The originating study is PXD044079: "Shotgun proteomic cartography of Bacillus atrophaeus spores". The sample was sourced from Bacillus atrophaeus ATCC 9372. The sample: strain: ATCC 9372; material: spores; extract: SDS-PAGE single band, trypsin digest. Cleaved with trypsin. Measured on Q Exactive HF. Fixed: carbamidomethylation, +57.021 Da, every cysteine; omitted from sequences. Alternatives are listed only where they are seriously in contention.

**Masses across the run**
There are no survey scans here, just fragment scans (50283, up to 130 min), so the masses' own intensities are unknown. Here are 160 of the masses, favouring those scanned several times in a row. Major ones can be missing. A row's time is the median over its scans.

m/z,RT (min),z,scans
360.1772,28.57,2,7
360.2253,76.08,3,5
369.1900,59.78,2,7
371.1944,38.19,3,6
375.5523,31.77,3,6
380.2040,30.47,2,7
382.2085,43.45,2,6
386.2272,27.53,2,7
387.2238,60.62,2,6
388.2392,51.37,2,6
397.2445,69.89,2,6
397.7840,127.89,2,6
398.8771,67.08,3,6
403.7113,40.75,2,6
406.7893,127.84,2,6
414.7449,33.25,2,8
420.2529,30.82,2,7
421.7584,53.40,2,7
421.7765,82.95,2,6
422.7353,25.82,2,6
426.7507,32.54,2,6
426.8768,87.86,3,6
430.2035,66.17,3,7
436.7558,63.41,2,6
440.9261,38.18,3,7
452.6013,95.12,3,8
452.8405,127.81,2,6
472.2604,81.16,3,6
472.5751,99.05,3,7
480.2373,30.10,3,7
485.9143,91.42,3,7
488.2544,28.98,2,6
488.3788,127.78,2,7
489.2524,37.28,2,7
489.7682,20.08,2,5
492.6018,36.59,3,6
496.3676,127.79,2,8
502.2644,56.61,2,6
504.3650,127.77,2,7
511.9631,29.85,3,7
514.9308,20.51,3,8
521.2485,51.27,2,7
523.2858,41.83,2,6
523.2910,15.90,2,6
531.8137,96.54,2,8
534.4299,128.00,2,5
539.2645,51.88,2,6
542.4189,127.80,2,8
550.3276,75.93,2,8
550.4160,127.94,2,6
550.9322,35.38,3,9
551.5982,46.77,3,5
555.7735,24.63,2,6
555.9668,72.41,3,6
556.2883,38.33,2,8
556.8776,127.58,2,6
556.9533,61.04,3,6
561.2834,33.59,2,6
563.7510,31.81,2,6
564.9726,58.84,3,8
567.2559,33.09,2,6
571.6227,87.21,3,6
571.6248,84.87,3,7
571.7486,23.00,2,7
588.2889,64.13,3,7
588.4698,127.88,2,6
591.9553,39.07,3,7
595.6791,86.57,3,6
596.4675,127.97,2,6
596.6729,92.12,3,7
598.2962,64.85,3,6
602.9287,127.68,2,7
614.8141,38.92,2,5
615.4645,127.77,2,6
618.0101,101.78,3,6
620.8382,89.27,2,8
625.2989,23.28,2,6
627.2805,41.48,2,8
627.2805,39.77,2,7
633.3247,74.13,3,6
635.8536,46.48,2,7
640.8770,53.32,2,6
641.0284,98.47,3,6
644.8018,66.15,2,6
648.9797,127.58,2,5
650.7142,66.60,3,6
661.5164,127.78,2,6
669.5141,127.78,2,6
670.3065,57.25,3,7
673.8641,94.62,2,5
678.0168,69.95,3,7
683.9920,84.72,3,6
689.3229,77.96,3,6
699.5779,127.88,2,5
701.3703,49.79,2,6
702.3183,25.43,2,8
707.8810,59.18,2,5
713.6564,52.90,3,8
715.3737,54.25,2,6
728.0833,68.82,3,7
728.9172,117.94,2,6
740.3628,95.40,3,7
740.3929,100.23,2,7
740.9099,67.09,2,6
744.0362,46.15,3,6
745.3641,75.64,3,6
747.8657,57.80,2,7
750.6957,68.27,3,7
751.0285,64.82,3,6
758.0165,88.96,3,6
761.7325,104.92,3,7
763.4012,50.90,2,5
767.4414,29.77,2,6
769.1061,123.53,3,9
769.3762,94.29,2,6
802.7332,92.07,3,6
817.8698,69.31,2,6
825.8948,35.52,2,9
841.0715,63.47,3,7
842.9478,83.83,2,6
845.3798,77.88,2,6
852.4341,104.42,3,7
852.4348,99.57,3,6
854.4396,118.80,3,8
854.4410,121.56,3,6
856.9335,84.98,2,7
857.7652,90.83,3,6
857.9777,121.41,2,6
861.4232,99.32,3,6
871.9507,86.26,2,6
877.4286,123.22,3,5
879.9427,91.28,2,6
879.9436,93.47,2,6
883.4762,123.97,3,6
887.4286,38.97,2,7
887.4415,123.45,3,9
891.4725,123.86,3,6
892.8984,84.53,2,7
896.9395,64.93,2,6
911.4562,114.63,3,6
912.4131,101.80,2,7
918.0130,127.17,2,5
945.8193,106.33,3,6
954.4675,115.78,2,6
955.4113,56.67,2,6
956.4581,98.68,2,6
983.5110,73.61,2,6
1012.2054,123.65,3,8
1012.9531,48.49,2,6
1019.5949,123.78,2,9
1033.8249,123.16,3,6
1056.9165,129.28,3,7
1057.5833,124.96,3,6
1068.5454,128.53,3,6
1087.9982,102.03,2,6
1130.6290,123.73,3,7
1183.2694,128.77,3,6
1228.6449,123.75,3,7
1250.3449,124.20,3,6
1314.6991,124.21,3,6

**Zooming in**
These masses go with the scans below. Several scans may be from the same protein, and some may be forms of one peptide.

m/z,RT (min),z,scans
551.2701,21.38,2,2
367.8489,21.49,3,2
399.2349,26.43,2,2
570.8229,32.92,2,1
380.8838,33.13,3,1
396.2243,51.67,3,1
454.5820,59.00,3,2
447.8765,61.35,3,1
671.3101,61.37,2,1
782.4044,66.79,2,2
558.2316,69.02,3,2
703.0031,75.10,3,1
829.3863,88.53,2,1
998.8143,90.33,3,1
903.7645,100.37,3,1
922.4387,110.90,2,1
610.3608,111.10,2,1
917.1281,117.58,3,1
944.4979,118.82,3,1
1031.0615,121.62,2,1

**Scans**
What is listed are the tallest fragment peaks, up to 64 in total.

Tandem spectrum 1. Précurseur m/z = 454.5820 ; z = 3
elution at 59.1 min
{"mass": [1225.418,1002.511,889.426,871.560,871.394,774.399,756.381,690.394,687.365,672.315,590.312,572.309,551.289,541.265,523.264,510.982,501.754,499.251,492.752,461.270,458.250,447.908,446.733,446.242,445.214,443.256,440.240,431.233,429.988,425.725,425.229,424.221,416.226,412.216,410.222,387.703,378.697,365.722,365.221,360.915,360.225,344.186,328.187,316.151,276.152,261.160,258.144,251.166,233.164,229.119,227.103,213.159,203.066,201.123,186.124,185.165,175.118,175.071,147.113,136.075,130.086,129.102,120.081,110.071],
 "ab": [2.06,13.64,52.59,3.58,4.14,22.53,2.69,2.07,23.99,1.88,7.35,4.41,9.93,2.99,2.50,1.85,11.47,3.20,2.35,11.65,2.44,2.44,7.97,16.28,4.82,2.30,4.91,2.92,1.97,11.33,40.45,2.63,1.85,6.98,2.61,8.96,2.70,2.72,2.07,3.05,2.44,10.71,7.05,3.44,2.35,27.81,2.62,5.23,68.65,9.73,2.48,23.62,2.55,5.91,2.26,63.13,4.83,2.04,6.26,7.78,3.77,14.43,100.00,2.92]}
Ion assignments: y1 +K (147.11), y2 +E (276.15), y4 +GK (461.27), y5 +E (590.31), y6 +P (687.37), y6²⁺ (344.19), y7 +S (774.40), y7²⁺ (387.70), y8 +D (889.43), y8²⁺ (445.21), y9 +I (1002.51), y9²⁺ (501.75), y10²⁺ +V (551.29), b2 +FL (261.16), b3 +V (360.23), y1-H2O (129.10), y1-NH3 (130.09), y2-H2O (258.14), y4-H2O (443.26), y5-H2O (572.31), y7-H2O (756.38), y7-H2O²⁺ (378.70), y9-H2O²⁺ (492.75), a2 (233.16), DS-CO internal (175.07), LV-CO internal (185.17), GK internal (186.12), ID-CO internal (201.12), DS internal (203.07), LV internal (213.16), PE internal (227.10), ID internal (229.12), IDS internal (316.15), VID internal (328.19), PEGK internal (412.22), imm(F) (120.08)
Candidate peptides:
1. FLVIDSPEGKEK [99%]

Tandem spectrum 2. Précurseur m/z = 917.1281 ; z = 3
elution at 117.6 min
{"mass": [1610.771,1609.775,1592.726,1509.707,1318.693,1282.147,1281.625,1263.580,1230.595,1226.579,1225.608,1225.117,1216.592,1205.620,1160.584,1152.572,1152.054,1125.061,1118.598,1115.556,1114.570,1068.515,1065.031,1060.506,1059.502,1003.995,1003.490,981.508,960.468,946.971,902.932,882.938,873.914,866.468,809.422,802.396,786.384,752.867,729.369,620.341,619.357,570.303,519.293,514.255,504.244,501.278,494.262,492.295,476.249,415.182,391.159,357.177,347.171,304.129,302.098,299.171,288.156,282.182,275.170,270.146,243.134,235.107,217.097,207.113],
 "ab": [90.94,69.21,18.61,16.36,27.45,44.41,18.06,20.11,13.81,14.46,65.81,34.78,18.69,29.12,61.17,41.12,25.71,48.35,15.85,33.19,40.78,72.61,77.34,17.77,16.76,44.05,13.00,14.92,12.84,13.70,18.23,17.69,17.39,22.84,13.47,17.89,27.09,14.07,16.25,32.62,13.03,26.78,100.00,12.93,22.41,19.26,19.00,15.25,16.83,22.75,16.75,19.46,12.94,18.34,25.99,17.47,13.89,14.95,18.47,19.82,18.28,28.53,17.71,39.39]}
Ion assignments: y2 +QK (275.17), y4 +PF (519.29), y5 +T (620.34), y7 +FV (866.47), y8 +D (981.51), y13 (1609.78), y14²⁺ +H (873.91), y18²⁺ (1065.03), y19²⁺ +V (1114.57), b2 +FS (235.11), y13-NH3 (1592.73), y21-H2O²⁺ (1205.62), b2-H2O (217.10), b3-H2O (304.13), b4-H2O (391.16), b5-H2O (504.24), a2 (207.11), SSI-H2O internal (270.15), PLA internal (282.18), SSI internal (288.16), y13 M+1 (1610.77)
Candidate peptides:
1. FSSSIVPLATHPDVMWDFVTPFQK [90%]

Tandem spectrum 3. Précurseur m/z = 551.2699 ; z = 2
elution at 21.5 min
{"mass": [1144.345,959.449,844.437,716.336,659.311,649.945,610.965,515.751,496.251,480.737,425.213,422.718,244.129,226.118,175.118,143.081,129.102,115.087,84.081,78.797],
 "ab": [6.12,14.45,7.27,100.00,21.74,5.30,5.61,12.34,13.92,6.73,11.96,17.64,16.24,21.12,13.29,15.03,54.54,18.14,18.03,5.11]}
Ion assignments: y1 +R (175.12), y3 +SY (425.21), y4 +A (496.25), y5 +Y (659.31), y6 +G (716.34), y7 +K (844.44), y7²⁺ (422.72), y8 +D (959.45), y9²⁺ +A (515.75), b2 +AA (143.08), a2 (115.09), DK internal (244.13), imm(K-NH3) (84.08)
Candidate peptides:
1. AADKGYASYR [99%]

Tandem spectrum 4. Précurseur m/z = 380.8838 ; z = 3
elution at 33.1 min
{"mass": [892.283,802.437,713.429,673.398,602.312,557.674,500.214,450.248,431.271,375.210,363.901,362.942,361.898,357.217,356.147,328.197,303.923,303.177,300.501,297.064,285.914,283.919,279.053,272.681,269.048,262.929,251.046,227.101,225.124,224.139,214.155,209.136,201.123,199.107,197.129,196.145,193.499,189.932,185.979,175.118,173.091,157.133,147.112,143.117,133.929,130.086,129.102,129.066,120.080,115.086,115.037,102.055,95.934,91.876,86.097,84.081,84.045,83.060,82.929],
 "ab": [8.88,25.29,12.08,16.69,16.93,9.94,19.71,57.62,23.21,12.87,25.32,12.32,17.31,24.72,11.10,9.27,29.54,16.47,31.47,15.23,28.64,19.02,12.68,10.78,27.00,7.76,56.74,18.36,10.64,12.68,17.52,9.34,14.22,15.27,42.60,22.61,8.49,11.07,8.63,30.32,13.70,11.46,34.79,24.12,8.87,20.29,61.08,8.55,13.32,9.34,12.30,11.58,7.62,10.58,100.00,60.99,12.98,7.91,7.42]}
Ion assignments: y1 +R (175.12), y2 +Q (303.18), y3 +K (431.27), y4²⁺ +I (272.68), y5 +E (673.40), y6 +E (802.44), y7²⁺ +P (450.25), y7³⁺ (300.50), y5-H2O²⁺ (328.20), b2-H2O (224.14), b2-NH3 (225.12), a2 (214.16), p-NH3³⁺ (375.21), imm(E-H2O) (84.05), imm(K-NH3) (84.08), imm(L/I) (86.10), imm(E) (102.06)
Candidate peptides:
1. QLPEEIKQR [99%]

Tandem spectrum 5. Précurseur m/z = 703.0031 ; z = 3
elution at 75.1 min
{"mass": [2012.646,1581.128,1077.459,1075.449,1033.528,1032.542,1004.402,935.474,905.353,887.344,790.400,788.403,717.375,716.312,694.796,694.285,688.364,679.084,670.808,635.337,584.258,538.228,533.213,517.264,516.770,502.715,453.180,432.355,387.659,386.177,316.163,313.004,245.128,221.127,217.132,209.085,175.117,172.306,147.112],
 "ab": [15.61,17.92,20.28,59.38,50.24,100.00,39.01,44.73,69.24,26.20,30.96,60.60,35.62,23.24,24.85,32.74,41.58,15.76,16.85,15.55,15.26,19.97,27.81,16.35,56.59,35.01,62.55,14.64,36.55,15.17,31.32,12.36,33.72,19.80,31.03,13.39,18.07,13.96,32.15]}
Ion assignments: y1 +K (147.11), y7 (717.38), y8 +A (788.40), y9 +F (935.47), y10 +P (1032.54), y10²⁺ (516.77), b4 (533.21), b7²⁺ +PSG (387.66), b8 +M (905.35), b8²⁺ (453.18), b9²⁺ +V (502.72), b10 +A (1075.45), b10²⁺ (538.23), b8-H2O (887.34), PF-CO internal (217.13), PF internal (245.13), APF internal (316.16)
Candidate peptides:
1. EHEHPSGMVAPFAAEEALGK [90%]

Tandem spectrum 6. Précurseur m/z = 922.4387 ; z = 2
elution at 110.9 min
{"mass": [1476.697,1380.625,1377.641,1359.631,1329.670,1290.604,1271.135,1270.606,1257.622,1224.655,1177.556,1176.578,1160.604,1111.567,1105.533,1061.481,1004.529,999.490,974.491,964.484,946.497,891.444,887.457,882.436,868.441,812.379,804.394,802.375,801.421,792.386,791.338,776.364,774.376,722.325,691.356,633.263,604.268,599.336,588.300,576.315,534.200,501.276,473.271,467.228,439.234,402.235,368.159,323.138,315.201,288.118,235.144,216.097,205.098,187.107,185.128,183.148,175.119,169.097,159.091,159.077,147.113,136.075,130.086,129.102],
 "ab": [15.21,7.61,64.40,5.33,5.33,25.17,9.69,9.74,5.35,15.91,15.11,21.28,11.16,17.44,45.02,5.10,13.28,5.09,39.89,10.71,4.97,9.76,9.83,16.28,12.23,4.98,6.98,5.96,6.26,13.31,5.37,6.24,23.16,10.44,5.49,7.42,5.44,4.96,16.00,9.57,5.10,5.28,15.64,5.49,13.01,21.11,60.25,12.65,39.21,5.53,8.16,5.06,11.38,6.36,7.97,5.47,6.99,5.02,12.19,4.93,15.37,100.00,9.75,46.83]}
Ion assignments: y1 +K (147.11), y3 +PA (315.20), y4 +S (402.24), y5 +A (473.27), y6 +D (588.30), y7 +W (774.38), y8 +L (887.46), y9 +S (974.49), y10 +M (1105.53), y11 +A (1176.58), y12 +N (1290.60), y13 +S (1377.64), y14 +V (1476.70), b2 +FG (205.10), b3 +Y (368.16), b4 +V (467.23), y1-H2O (129.10), y1-NH3 (130.09), y13-H2O (1359.63), a4 (439.23), AS internal (159.08), PA internal (169.10), VS internal (187.11), imm(Y) (136.08), imm(W) (159.09)
Candidate peptides:
1. FGYVSNAMSLWDASPAK [99%]

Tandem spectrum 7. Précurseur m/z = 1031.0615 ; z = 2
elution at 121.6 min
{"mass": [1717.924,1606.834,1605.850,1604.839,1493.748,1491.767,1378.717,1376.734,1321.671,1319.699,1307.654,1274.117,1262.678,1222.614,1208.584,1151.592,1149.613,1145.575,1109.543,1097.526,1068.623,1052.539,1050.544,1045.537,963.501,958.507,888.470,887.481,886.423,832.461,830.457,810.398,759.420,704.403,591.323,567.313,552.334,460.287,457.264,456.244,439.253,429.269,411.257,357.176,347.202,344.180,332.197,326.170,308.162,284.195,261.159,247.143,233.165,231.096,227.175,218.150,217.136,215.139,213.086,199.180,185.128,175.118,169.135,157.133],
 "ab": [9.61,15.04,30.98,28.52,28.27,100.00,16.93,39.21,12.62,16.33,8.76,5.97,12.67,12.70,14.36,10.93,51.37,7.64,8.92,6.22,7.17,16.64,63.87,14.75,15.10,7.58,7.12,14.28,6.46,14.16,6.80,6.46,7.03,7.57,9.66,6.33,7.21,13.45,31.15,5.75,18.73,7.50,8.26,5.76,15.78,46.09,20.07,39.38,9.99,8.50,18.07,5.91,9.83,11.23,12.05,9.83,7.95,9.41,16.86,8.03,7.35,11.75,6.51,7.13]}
Ion assignments: y1 +R (175.12), y3 +TA (347.20), y4 +L (460.29), y5 +M (591.32), y6 +L (704.40), y7 +Q (832.46), y8 +M (963.50), y9 +S (1050.54), y10 +V (1149.61), y11 +L (1262.68), y12 +G (1319.70), y13 +G (1376.73), y14 +D (1491.77), y15 +I (1604.84), y16 +L (1717.92), b2 +ET (231.10), b3 +I (344.18), b4 +L (457.26), b2-H2O (213.09), b3-H2O (326.17), b4-H2O (439.25), b5-H2O (552.33), a4 (429.27), IL-CO internal (199.18), TI internal (215.14), IL internal (227.18), y15 M+1 (1605.85)
Candidate peptides:
1. ETILIDGGLVSMQLMLTAR [99%]

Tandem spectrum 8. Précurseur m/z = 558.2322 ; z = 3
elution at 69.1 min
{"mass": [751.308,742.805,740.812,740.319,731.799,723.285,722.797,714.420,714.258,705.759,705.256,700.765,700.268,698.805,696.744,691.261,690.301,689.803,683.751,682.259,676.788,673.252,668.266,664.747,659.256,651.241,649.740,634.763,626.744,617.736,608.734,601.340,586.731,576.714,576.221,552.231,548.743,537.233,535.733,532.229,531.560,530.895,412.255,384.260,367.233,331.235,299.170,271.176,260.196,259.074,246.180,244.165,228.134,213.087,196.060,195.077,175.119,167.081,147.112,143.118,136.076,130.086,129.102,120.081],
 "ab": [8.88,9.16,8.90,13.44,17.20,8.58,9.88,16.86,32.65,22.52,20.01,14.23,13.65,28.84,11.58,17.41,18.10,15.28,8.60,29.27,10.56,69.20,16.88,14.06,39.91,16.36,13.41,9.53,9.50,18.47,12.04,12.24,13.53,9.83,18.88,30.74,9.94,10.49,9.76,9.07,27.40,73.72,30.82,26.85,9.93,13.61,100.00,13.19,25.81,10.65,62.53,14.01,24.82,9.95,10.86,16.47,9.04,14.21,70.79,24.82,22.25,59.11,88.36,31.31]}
Ion assignments: none made
Candidate peptides: unassigned

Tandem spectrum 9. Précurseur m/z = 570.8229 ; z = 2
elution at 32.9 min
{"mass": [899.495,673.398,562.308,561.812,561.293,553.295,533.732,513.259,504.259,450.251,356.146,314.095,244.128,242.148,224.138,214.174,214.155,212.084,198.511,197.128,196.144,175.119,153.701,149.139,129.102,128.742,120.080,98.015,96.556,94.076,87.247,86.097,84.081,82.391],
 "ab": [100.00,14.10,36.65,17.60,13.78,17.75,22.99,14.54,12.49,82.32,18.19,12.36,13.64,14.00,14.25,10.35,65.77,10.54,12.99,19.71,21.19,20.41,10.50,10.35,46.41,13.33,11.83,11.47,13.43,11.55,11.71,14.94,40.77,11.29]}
Same neutral mass as scan 4, in a different charge state and at about the same time. Shared peaks include that scan's y1, y5 and y7²⁺.
Ion assignments: y1 +R (175.12), y5 (673.40), y7 +PE (899.50), y7²⁺ (450.25), b2 +QL (242.15), b2-H2O (224.14), a2 (214.16), p-H2O²⁺ (561.81), p-NH3²⁺ (562.31), PEE internal (356.15), imm(K-NH3) (84.08), imm(L/I) (86.10)
Candidate peptides:
1. QLPEEIKQR [90%]

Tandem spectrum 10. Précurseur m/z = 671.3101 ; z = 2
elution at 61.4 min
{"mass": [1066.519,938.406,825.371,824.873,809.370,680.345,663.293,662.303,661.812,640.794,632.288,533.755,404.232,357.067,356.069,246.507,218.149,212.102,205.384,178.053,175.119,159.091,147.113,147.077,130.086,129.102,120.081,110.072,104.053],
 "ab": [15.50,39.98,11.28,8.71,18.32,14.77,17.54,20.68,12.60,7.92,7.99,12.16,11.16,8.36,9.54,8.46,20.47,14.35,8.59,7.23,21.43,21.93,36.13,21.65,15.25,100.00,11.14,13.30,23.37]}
Ion assignments: y1 +K (147.11), y2 +A (218.15), y3 +W (404.23), y5 +FE (680.35), y6 +E (809.37), y8 +KE (1066.52), y8²⁺ (533.76), b8 (938.41), y1-H2O (129.10), y1-NH3 (130.09), p-H2O²⁺ (662.30), imm(M) (104.05), imm(F) (120.08), imm(W) (159.09)
Candidate peptides:
1. SGMKEEFEWAK [99%]

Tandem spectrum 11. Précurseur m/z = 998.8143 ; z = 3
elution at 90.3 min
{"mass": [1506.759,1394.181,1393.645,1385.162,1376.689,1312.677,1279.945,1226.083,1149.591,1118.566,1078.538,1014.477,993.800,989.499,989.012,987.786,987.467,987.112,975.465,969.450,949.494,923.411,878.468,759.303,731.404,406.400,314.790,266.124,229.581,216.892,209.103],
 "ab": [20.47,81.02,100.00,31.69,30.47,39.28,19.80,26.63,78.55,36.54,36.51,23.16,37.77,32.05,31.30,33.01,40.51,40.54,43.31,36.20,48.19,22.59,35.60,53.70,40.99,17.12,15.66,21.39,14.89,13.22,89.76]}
Ion assignments: y6 (731.40), y7 +F (878.47), y8 +A (949.49), y9 +E (1078.54), y10 +A (1149.59), y20²⁺ (1118.57), y25²⁺ (1393.65), b2 +AH (209.10), b3 +G (266.12), b7 (759.30), b9 +PI (969.45), b17²⁺ (923.41), y25-NH3²⁺ (1385.16), b19-H2O²⁺ (1014.48)
Candidate peptides:
1. AHGYDTNPIGGYDKENIAEAFGLEKER [90%]

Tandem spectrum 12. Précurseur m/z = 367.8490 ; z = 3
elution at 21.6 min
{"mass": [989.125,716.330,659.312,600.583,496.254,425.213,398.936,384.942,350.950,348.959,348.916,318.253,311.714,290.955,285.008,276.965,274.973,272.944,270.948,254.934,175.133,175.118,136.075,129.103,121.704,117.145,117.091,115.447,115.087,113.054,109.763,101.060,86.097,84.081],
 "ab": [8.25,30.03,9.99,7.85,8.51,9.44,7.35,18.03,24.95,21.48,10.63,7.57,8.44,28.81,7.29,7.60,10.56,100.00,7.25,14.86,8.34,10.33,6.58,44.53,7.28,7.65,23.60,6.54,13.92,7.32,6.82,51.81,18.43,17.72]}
The same neutral mass as scan 3, at another charge and at about the same time. Recurring here: scan 3's y1, y3, y4, y5 and y6.
Ion assignments: y1 +R (175.12), y3 +SY (425.21), y4 +A (496.25), y5 +Y (659.31), y6 +G (716.33), a2 (115.09), imm(K-NH3) (84.08), imm(Y) (136.08)
Candidate peptides:
1. AADKGYASYR [99%]

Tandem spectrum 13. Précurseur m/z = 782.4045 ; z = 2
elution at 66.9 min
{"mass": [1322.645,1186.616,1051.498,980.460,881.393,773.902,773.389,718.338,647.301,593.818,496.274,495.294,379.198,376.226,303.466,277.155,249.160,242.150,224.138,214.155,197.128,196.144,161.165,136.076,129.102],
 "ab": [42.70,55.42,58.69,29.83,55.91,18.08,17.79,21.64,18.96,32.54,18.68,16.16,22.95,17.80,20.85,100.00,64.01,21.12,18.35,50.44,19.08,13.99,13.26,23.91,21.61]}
Ion assignments: y5 (647.30), y6 +A (718.34), y7 +Y (881.39), y8 +V (980.46), y9 +A (1051.50), y12 +ATV (1322.65), b2 +QI (242.15), y1-H2O (129.10), b2-H2O (224.14), b5-H2O (495.29), b5-NH3 (496.27), a2 (214.16), p-H2O²⁺ (773.39), p-NH3²⁺ (773.90), imm(Y) (136.08)
Candidate peptides:
1. QIATVAVYAEDQQK [90%]

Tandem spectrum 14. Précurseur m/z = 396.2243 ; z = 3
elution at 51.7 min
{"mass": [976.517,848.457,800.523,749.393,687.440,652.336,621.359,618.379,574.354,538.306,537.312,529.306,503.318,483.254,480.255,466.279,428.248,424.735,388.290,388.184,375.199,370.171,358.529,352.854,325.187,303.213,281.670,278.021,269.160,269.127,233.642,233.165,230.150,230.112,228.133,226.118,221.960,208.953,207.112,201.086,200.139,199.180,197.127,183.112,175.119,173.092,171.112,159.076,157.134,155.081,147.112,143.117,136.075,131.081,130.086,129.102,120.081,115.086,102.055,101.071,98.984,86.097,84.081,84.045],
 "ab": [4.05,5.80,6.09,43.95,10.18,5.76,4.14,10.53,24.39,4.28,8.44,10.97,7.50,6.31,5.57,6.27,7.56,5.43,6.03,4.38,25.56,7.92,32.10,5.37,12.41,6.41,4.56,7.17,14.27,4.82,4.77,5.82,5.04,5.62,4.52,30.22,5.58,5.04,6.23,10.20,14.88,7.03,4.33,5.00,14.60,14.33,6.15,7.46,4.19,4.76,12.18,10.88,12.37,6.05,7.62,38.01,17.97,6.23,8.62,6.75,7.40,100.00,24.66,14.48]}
Ion assignments: y1 +R (175.12), y2 +K (303.21), y3 +Y (466.28), y3²⁺ (233.64), y4 +A (537.31), y4²⁺ (269.16), y5 +D (652.34), y6 +P (749.39), y6²⁺ (375.20), y7 +V (848.46), y7²⁺ (424.74), y8 +Q (976.52), y9³⁺ +P (358.53), y8-NH3²⁺ (480.26), PQV internal (325.19), imm(Q-NH3) (84.05), imm(K-NH3) (84.08), imm(L/I) (86.10), imm(Q) (101.07), imm(Y) (136.08)
Candidate peptides:
1. LPQVPDAYKR [99%]

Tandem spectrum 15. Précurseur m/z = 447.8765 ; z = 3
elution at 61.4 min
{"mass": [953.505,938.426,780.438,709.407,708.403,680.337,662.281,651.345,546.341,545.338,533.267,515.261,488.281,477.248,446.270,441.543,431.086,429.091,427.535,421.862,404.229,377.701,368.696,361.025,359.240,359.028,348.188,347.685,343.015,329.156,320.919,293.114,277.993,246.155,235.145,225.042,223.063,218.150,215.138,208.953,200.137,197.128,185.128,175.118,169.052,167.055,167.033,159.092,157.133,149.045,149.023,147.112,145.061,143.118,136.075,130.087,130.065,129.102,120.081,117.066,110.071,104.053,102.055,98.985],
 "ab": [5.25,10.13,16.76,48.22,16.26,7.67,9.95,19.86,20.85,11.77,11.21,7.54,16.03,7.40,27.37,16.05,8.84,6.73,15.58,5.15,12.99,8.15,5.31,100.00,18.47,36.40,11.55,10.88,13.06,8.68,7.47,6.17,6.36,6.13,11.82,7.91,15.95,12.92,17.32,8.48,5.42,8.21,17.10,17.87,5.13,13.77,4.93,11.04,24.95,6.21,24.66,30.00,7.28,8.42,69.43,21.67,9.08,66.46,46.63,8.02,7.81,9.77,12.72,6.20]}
The same neutral mass as scan 10, at another charge and at about the same time. Shared peaks include that scan's y1, y2, y3 and y5.
Ion assignments: y1 +K (147.11), y2 +A (218.15), y3 +W (404.23), y4 +E (533.27), y5 +F (680.34), y7 +EE (938.43), b2 +SG (145.06), b6 (662.28), y1-H2O (129.10), y1-NH3 (130.09), y2-H2O (200.14), y4-H2O (515.26), a2 (117.07), imm(E) (102.06), imm(M) (104.05), imm(F) (120.08), imm(W) (159.09)
Candidate peptides:
1. SGMKEEFEWAK [99%]

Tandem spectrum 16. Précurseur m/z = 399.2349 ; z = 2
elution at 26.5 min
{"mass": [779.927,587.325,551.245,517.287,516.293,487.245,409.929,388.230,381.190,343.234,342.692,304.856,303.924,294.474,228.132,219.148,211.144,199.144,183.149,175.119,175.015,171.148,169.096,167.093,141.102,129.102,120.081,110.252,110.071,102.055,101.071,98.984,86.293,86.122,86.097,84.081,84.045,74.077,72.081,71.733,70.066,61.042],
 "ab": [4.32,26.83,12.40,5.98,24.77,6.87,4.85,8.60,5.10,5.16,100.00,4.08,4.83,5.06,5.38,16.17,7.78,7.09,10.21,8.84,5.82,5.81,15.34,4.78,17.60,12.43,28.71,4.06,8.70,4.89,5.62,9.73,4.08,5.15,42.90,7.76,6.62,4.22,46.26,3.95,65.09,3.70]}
Ion assignments: y1 +R (175.12), y3 +VN (388.23), y4 +Q (516.29), y5 +A (587.33), y6²⁺ +P (342.69), b2 +LP (211.14), a2 (183.15), PA-CO internal (141.10), PA internal (169.10), QV internal (228.13), imm(P) (70.07), imm(V) (72.08), imm(Q-NH3) (84.05), imm(L/I) (86.10), imm(Q) (101.07)
Candidate peptides:
1. LPAQVNR [99%]

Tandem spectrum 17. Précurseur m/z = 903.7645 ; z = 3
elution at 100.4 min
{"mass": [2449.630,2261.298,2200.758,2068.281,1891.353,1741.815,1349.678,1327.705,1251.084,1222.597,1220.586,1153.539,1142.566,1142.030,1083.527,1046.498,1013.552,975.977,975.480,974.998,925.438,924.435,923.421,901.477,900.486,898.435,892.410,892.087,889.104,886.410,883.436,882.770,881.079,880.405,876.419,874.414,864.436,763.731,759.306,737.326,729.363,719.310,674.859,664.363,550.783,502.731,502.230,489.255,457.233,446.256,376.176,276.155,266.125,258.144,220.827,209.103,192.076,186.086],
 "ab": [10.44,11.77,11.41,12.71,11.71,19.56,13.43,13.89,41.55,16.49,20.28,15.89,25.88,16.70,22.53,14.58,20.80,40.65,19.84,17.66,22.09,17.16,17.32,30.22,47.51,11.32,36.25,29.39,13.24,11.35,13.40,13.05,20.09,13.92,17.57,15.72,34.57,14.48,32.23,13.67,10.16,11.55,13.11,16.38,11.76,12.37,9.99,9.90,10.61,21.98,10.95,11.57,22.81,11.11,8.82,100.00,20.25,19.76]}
Compared with scan 11, this peptide measures about 285.15 Da lighter. Shared peaks include that scan's b2, b3, b7 and b17²⁺. Shifted by that mass, divided by the ion's charge: scan 11's y6 to 446.26 (y4 here), y10 to 864.44 (y8 here), y20²⁺ to 975.98 (y18²⁺ here), y25²⁺ to 1251.08 (y23²⁺ here).
Ion assignments: y2 +EK (276.16), y4 +GL (446.26), y6 +AF (664.36), y8 +AE (864.44), y12²⁺ (674.86), y18²⁺ (975.98), y20²⁺ +TN (1083.53), y22²⁺ +YD (1222.60), y23²⁺ +G (1251.08), b2 +AH (209.10), b3 +G (266.13), b7 (759.31), b17²⁺ (923.42), y2-H2O (258.14)
Candidate peptides:
1. AHGYDTNPIGGYDKENIAEAFGLEK [90%]

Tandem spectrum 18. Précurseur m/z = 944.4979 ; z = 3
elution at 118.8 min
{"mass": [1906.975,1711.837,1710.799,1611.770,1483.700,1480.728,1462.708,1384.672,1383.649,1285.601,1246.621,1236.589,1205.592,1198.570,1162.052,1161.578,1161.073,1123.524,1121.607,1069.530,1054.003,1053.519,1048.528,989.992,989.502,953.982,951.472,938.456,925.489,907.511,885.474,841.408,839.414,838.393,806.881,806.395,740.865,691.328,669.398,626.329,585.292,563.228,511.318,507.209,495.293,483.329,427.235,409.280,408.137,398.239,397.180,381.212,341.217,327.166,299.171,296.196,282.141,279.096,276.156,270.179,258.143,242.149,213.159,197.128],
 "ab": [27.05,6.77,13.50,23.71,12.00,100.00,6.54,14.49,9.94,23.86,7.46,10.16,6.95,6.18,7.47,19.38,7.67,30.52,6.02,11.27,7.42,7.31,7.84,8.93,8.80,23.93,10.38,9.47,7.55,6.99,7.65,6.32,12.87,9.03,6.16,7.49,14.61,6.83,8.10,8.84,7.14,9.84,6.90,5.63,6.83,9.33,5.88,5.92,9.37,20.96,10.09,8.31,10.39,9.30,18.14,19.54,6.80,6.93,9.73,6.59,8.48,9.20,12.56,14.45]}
Ion assignments: y2 +EK (276.16), y5 +GDD (563.23), y6 +K (691.33), y7 +F (838.39), y8 +L (951.47), y10 +GD (1123.52), y13 +PFI (1480.73), y13²⁺ (740.87), y14 +M (1611.77), y14²⁺ (806.40), y17 +PVV (1906.98), y17²⁺ (953.98), y18²⁺ +A (989.50), y20²⁺ +GA (1053.52), y23²⁺ +GSA (1161.07), b2 +VL (213.16), b3 +Q (341.22), b4 +G (398.24), b5 +I (511.32), y2-H2O (258.14), y13-H2O (1462.71), b4-NH3 (381.21), a5 (483.33), PV internal (197.13), LQ internal (242.15), PVV internal (296.20), LQG internal (299.17), PVVM internal (427.24), y23²⁺ M+1 (1161.58)
Candidate peptides:
1. VLQGIGSAGAAPVVMPFIGDLFKGDDEK [99%]

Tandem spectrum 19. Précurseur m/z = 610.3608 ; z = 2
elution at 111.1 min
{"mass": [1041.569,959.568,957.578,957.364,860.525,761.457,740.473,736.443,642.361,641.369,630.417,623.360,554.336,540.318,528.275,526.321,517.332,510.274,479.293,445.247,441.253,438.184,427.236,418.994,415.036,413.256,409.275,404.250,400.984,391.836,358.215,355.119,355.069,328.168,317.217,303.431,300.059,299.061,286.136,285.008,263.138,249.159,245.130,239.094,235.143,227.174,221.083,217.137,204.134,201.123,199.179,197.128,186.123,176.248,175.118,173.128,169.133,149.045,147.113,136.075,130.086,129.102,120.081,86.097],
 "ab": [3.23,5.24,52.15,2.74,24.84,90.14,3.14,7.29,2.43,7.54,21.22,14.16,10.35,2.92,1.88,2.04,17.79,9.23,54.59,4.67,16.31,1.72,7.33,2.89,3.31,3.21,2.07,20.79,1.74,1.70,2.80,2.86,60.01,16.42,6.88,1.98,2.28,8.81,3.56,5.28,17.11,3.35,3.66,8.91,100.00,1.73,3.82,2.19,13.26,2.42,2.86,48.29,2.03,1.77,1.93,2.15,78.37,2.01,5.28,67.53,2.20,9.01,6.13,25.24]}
Ion assignments: y1 +K (147.11), y2 +G (204.13), y3 +I (317.22), y4 +S (404.25), y5 +L (517.33), y6 +L (630.42), y7 +M (761.46), y8 +V (860.53), y9 +P (957.58), y9²⁺ (479.29), b2 +YV (263.14), y1-H2O (129.10), y1-NH3 (130.09), y2-H2O (186.12), b2-H2O (245.13), b4-H2O (441.25), a2 (235.14), VP-CO internal (169.13), LS-CO internal (173.13), VP internal (197.13), LL-CO internal (199.18), LS internal (201.12), LL internal (227.17), PVM internal (328.17), MLL internal (358.22), VPVM internal (427.24), MLLS internal (445.25), PVMLL internal (554.34), PVMLLS internal (641.37), imm(L/I) (86.10), imm(Y) (136.08)
Candidate peptides:
1. YVPVMLLSIGK [99%]

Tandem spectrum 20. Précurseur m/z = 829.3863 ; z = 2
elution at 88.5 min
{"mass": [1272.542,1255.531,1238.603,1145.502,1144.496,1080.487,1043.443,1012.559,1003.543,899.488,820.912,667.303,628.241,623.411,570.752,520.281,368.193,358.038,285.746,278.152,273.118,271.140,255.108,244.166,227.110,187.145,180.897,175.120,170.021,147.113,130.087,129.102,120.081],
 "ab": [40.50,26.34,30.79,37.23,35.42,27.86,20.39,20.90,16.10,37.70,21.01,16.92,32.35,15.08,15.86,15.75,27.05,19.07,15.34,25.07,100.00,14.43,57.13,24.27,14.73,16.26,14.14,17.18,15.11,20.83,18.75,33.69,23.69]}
Ion assignments: y1 +K (147.11), y2 +M (278.15), y4 +EI (520.28), y5 +M[Oxidation] (667.30), y8 +NDF (1043.44), y9 +T (1144.50), y10 +Q (1272.54), b3 +GNT (273.12), y1-H2O (129.10), y1-NH3 (130.09), y10-NH3 (1255.53), b3-H2O (255.11), b4-H2O (368.19), imm(F) (120.08), y9 M+1 (1145.50)
Candidate peptides:
1. GNTLQTNDFM[Oxidation]EIMK [90%]

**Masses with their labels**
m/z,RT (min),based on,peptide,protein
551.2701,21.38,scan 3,AADKGYASYR,Dehydrogenase (A0ABM5LTB2)
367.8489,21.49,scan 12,AADKGYASYR,Dehydrogenase (A0ABM5LTB2)
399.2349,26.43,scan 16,LPAQVNR,Dehydrogenase (A0ABM5LTB2)
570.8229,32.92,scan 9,QLPEEIKQR,uvsE
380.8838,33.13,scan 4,QLPEEIKQR,uvsE
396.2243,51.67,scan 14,LPQVPDAYKR,YfhD (A0ABM5LTZ7)
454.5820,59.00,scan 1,FLVIDSPEGKEK,Dehydrogenase (A0ABM5LTB2)
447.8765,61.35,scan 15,SGMKEEFEWAK,Agmatinase (A0ABM5M259)
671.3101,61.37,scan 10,SGMKEEFEWAK,Agmatinase (A0ABM5M259)
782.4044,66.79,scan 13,QIATVAVYAEDQQK,Lyase/dioxygenase (A0ABN3ZAR1)
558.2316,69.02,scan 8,unlabelled,-
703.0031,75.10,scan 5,EHEHPSGMVAPFAAEEALGK,Sporulation killing factor biosynthesis and export (A0ABM5M3Y6)
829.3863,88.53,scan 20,GNTLQTNDFM[Oxidation]EIMK,Dehydrogenase (A0ABM5LTB2)
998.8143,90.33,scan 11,AHGYDTNPIGGYDKENIAEAFGLEKER,Dehydrogenase (A0ABM5LTB2)
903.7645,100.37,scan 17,AHGYDTNPIGGYDKENIAEAFGLEK,Dehydrogenase (A0ABM5LTB2)
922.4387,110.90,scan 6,FGYVSNAMSLWDASPAK,uvsE
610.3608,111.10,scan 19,YVPVMLLSIGK,Dehydrogenase (A0ABM5LTB2)
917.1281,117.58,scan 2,FSSSIVPLATHPDVMWDFVTPFQK,uvsE
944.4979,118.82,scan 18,VLQGIGSAGAAPVVMPFIGDLFKGDDEK,Multidrug resistance protein (A0ABM5LWE1)
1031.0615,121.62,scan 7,ETILIDGGLVSMQLMLTAR,Dehydrogenase (A0ABM5LTB2)

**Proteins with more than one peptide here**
- Scans 1, 3, 7, 11, 12, 16, 17, 19 and 20: 8 peptides of Dehydrogenase (BATR1942_00615, A0ABM5LTB2). These scans cover residues 2-15, 55-66 and 129-202 of its 212 residues.
- Scans 2, 4, 6 and 9: 3 peptides of UV DNA damage endonuclease (uvsE, A0ABM5M215). These scans cover residues 5-21, 68-91 and 174-182 of its 320 residues.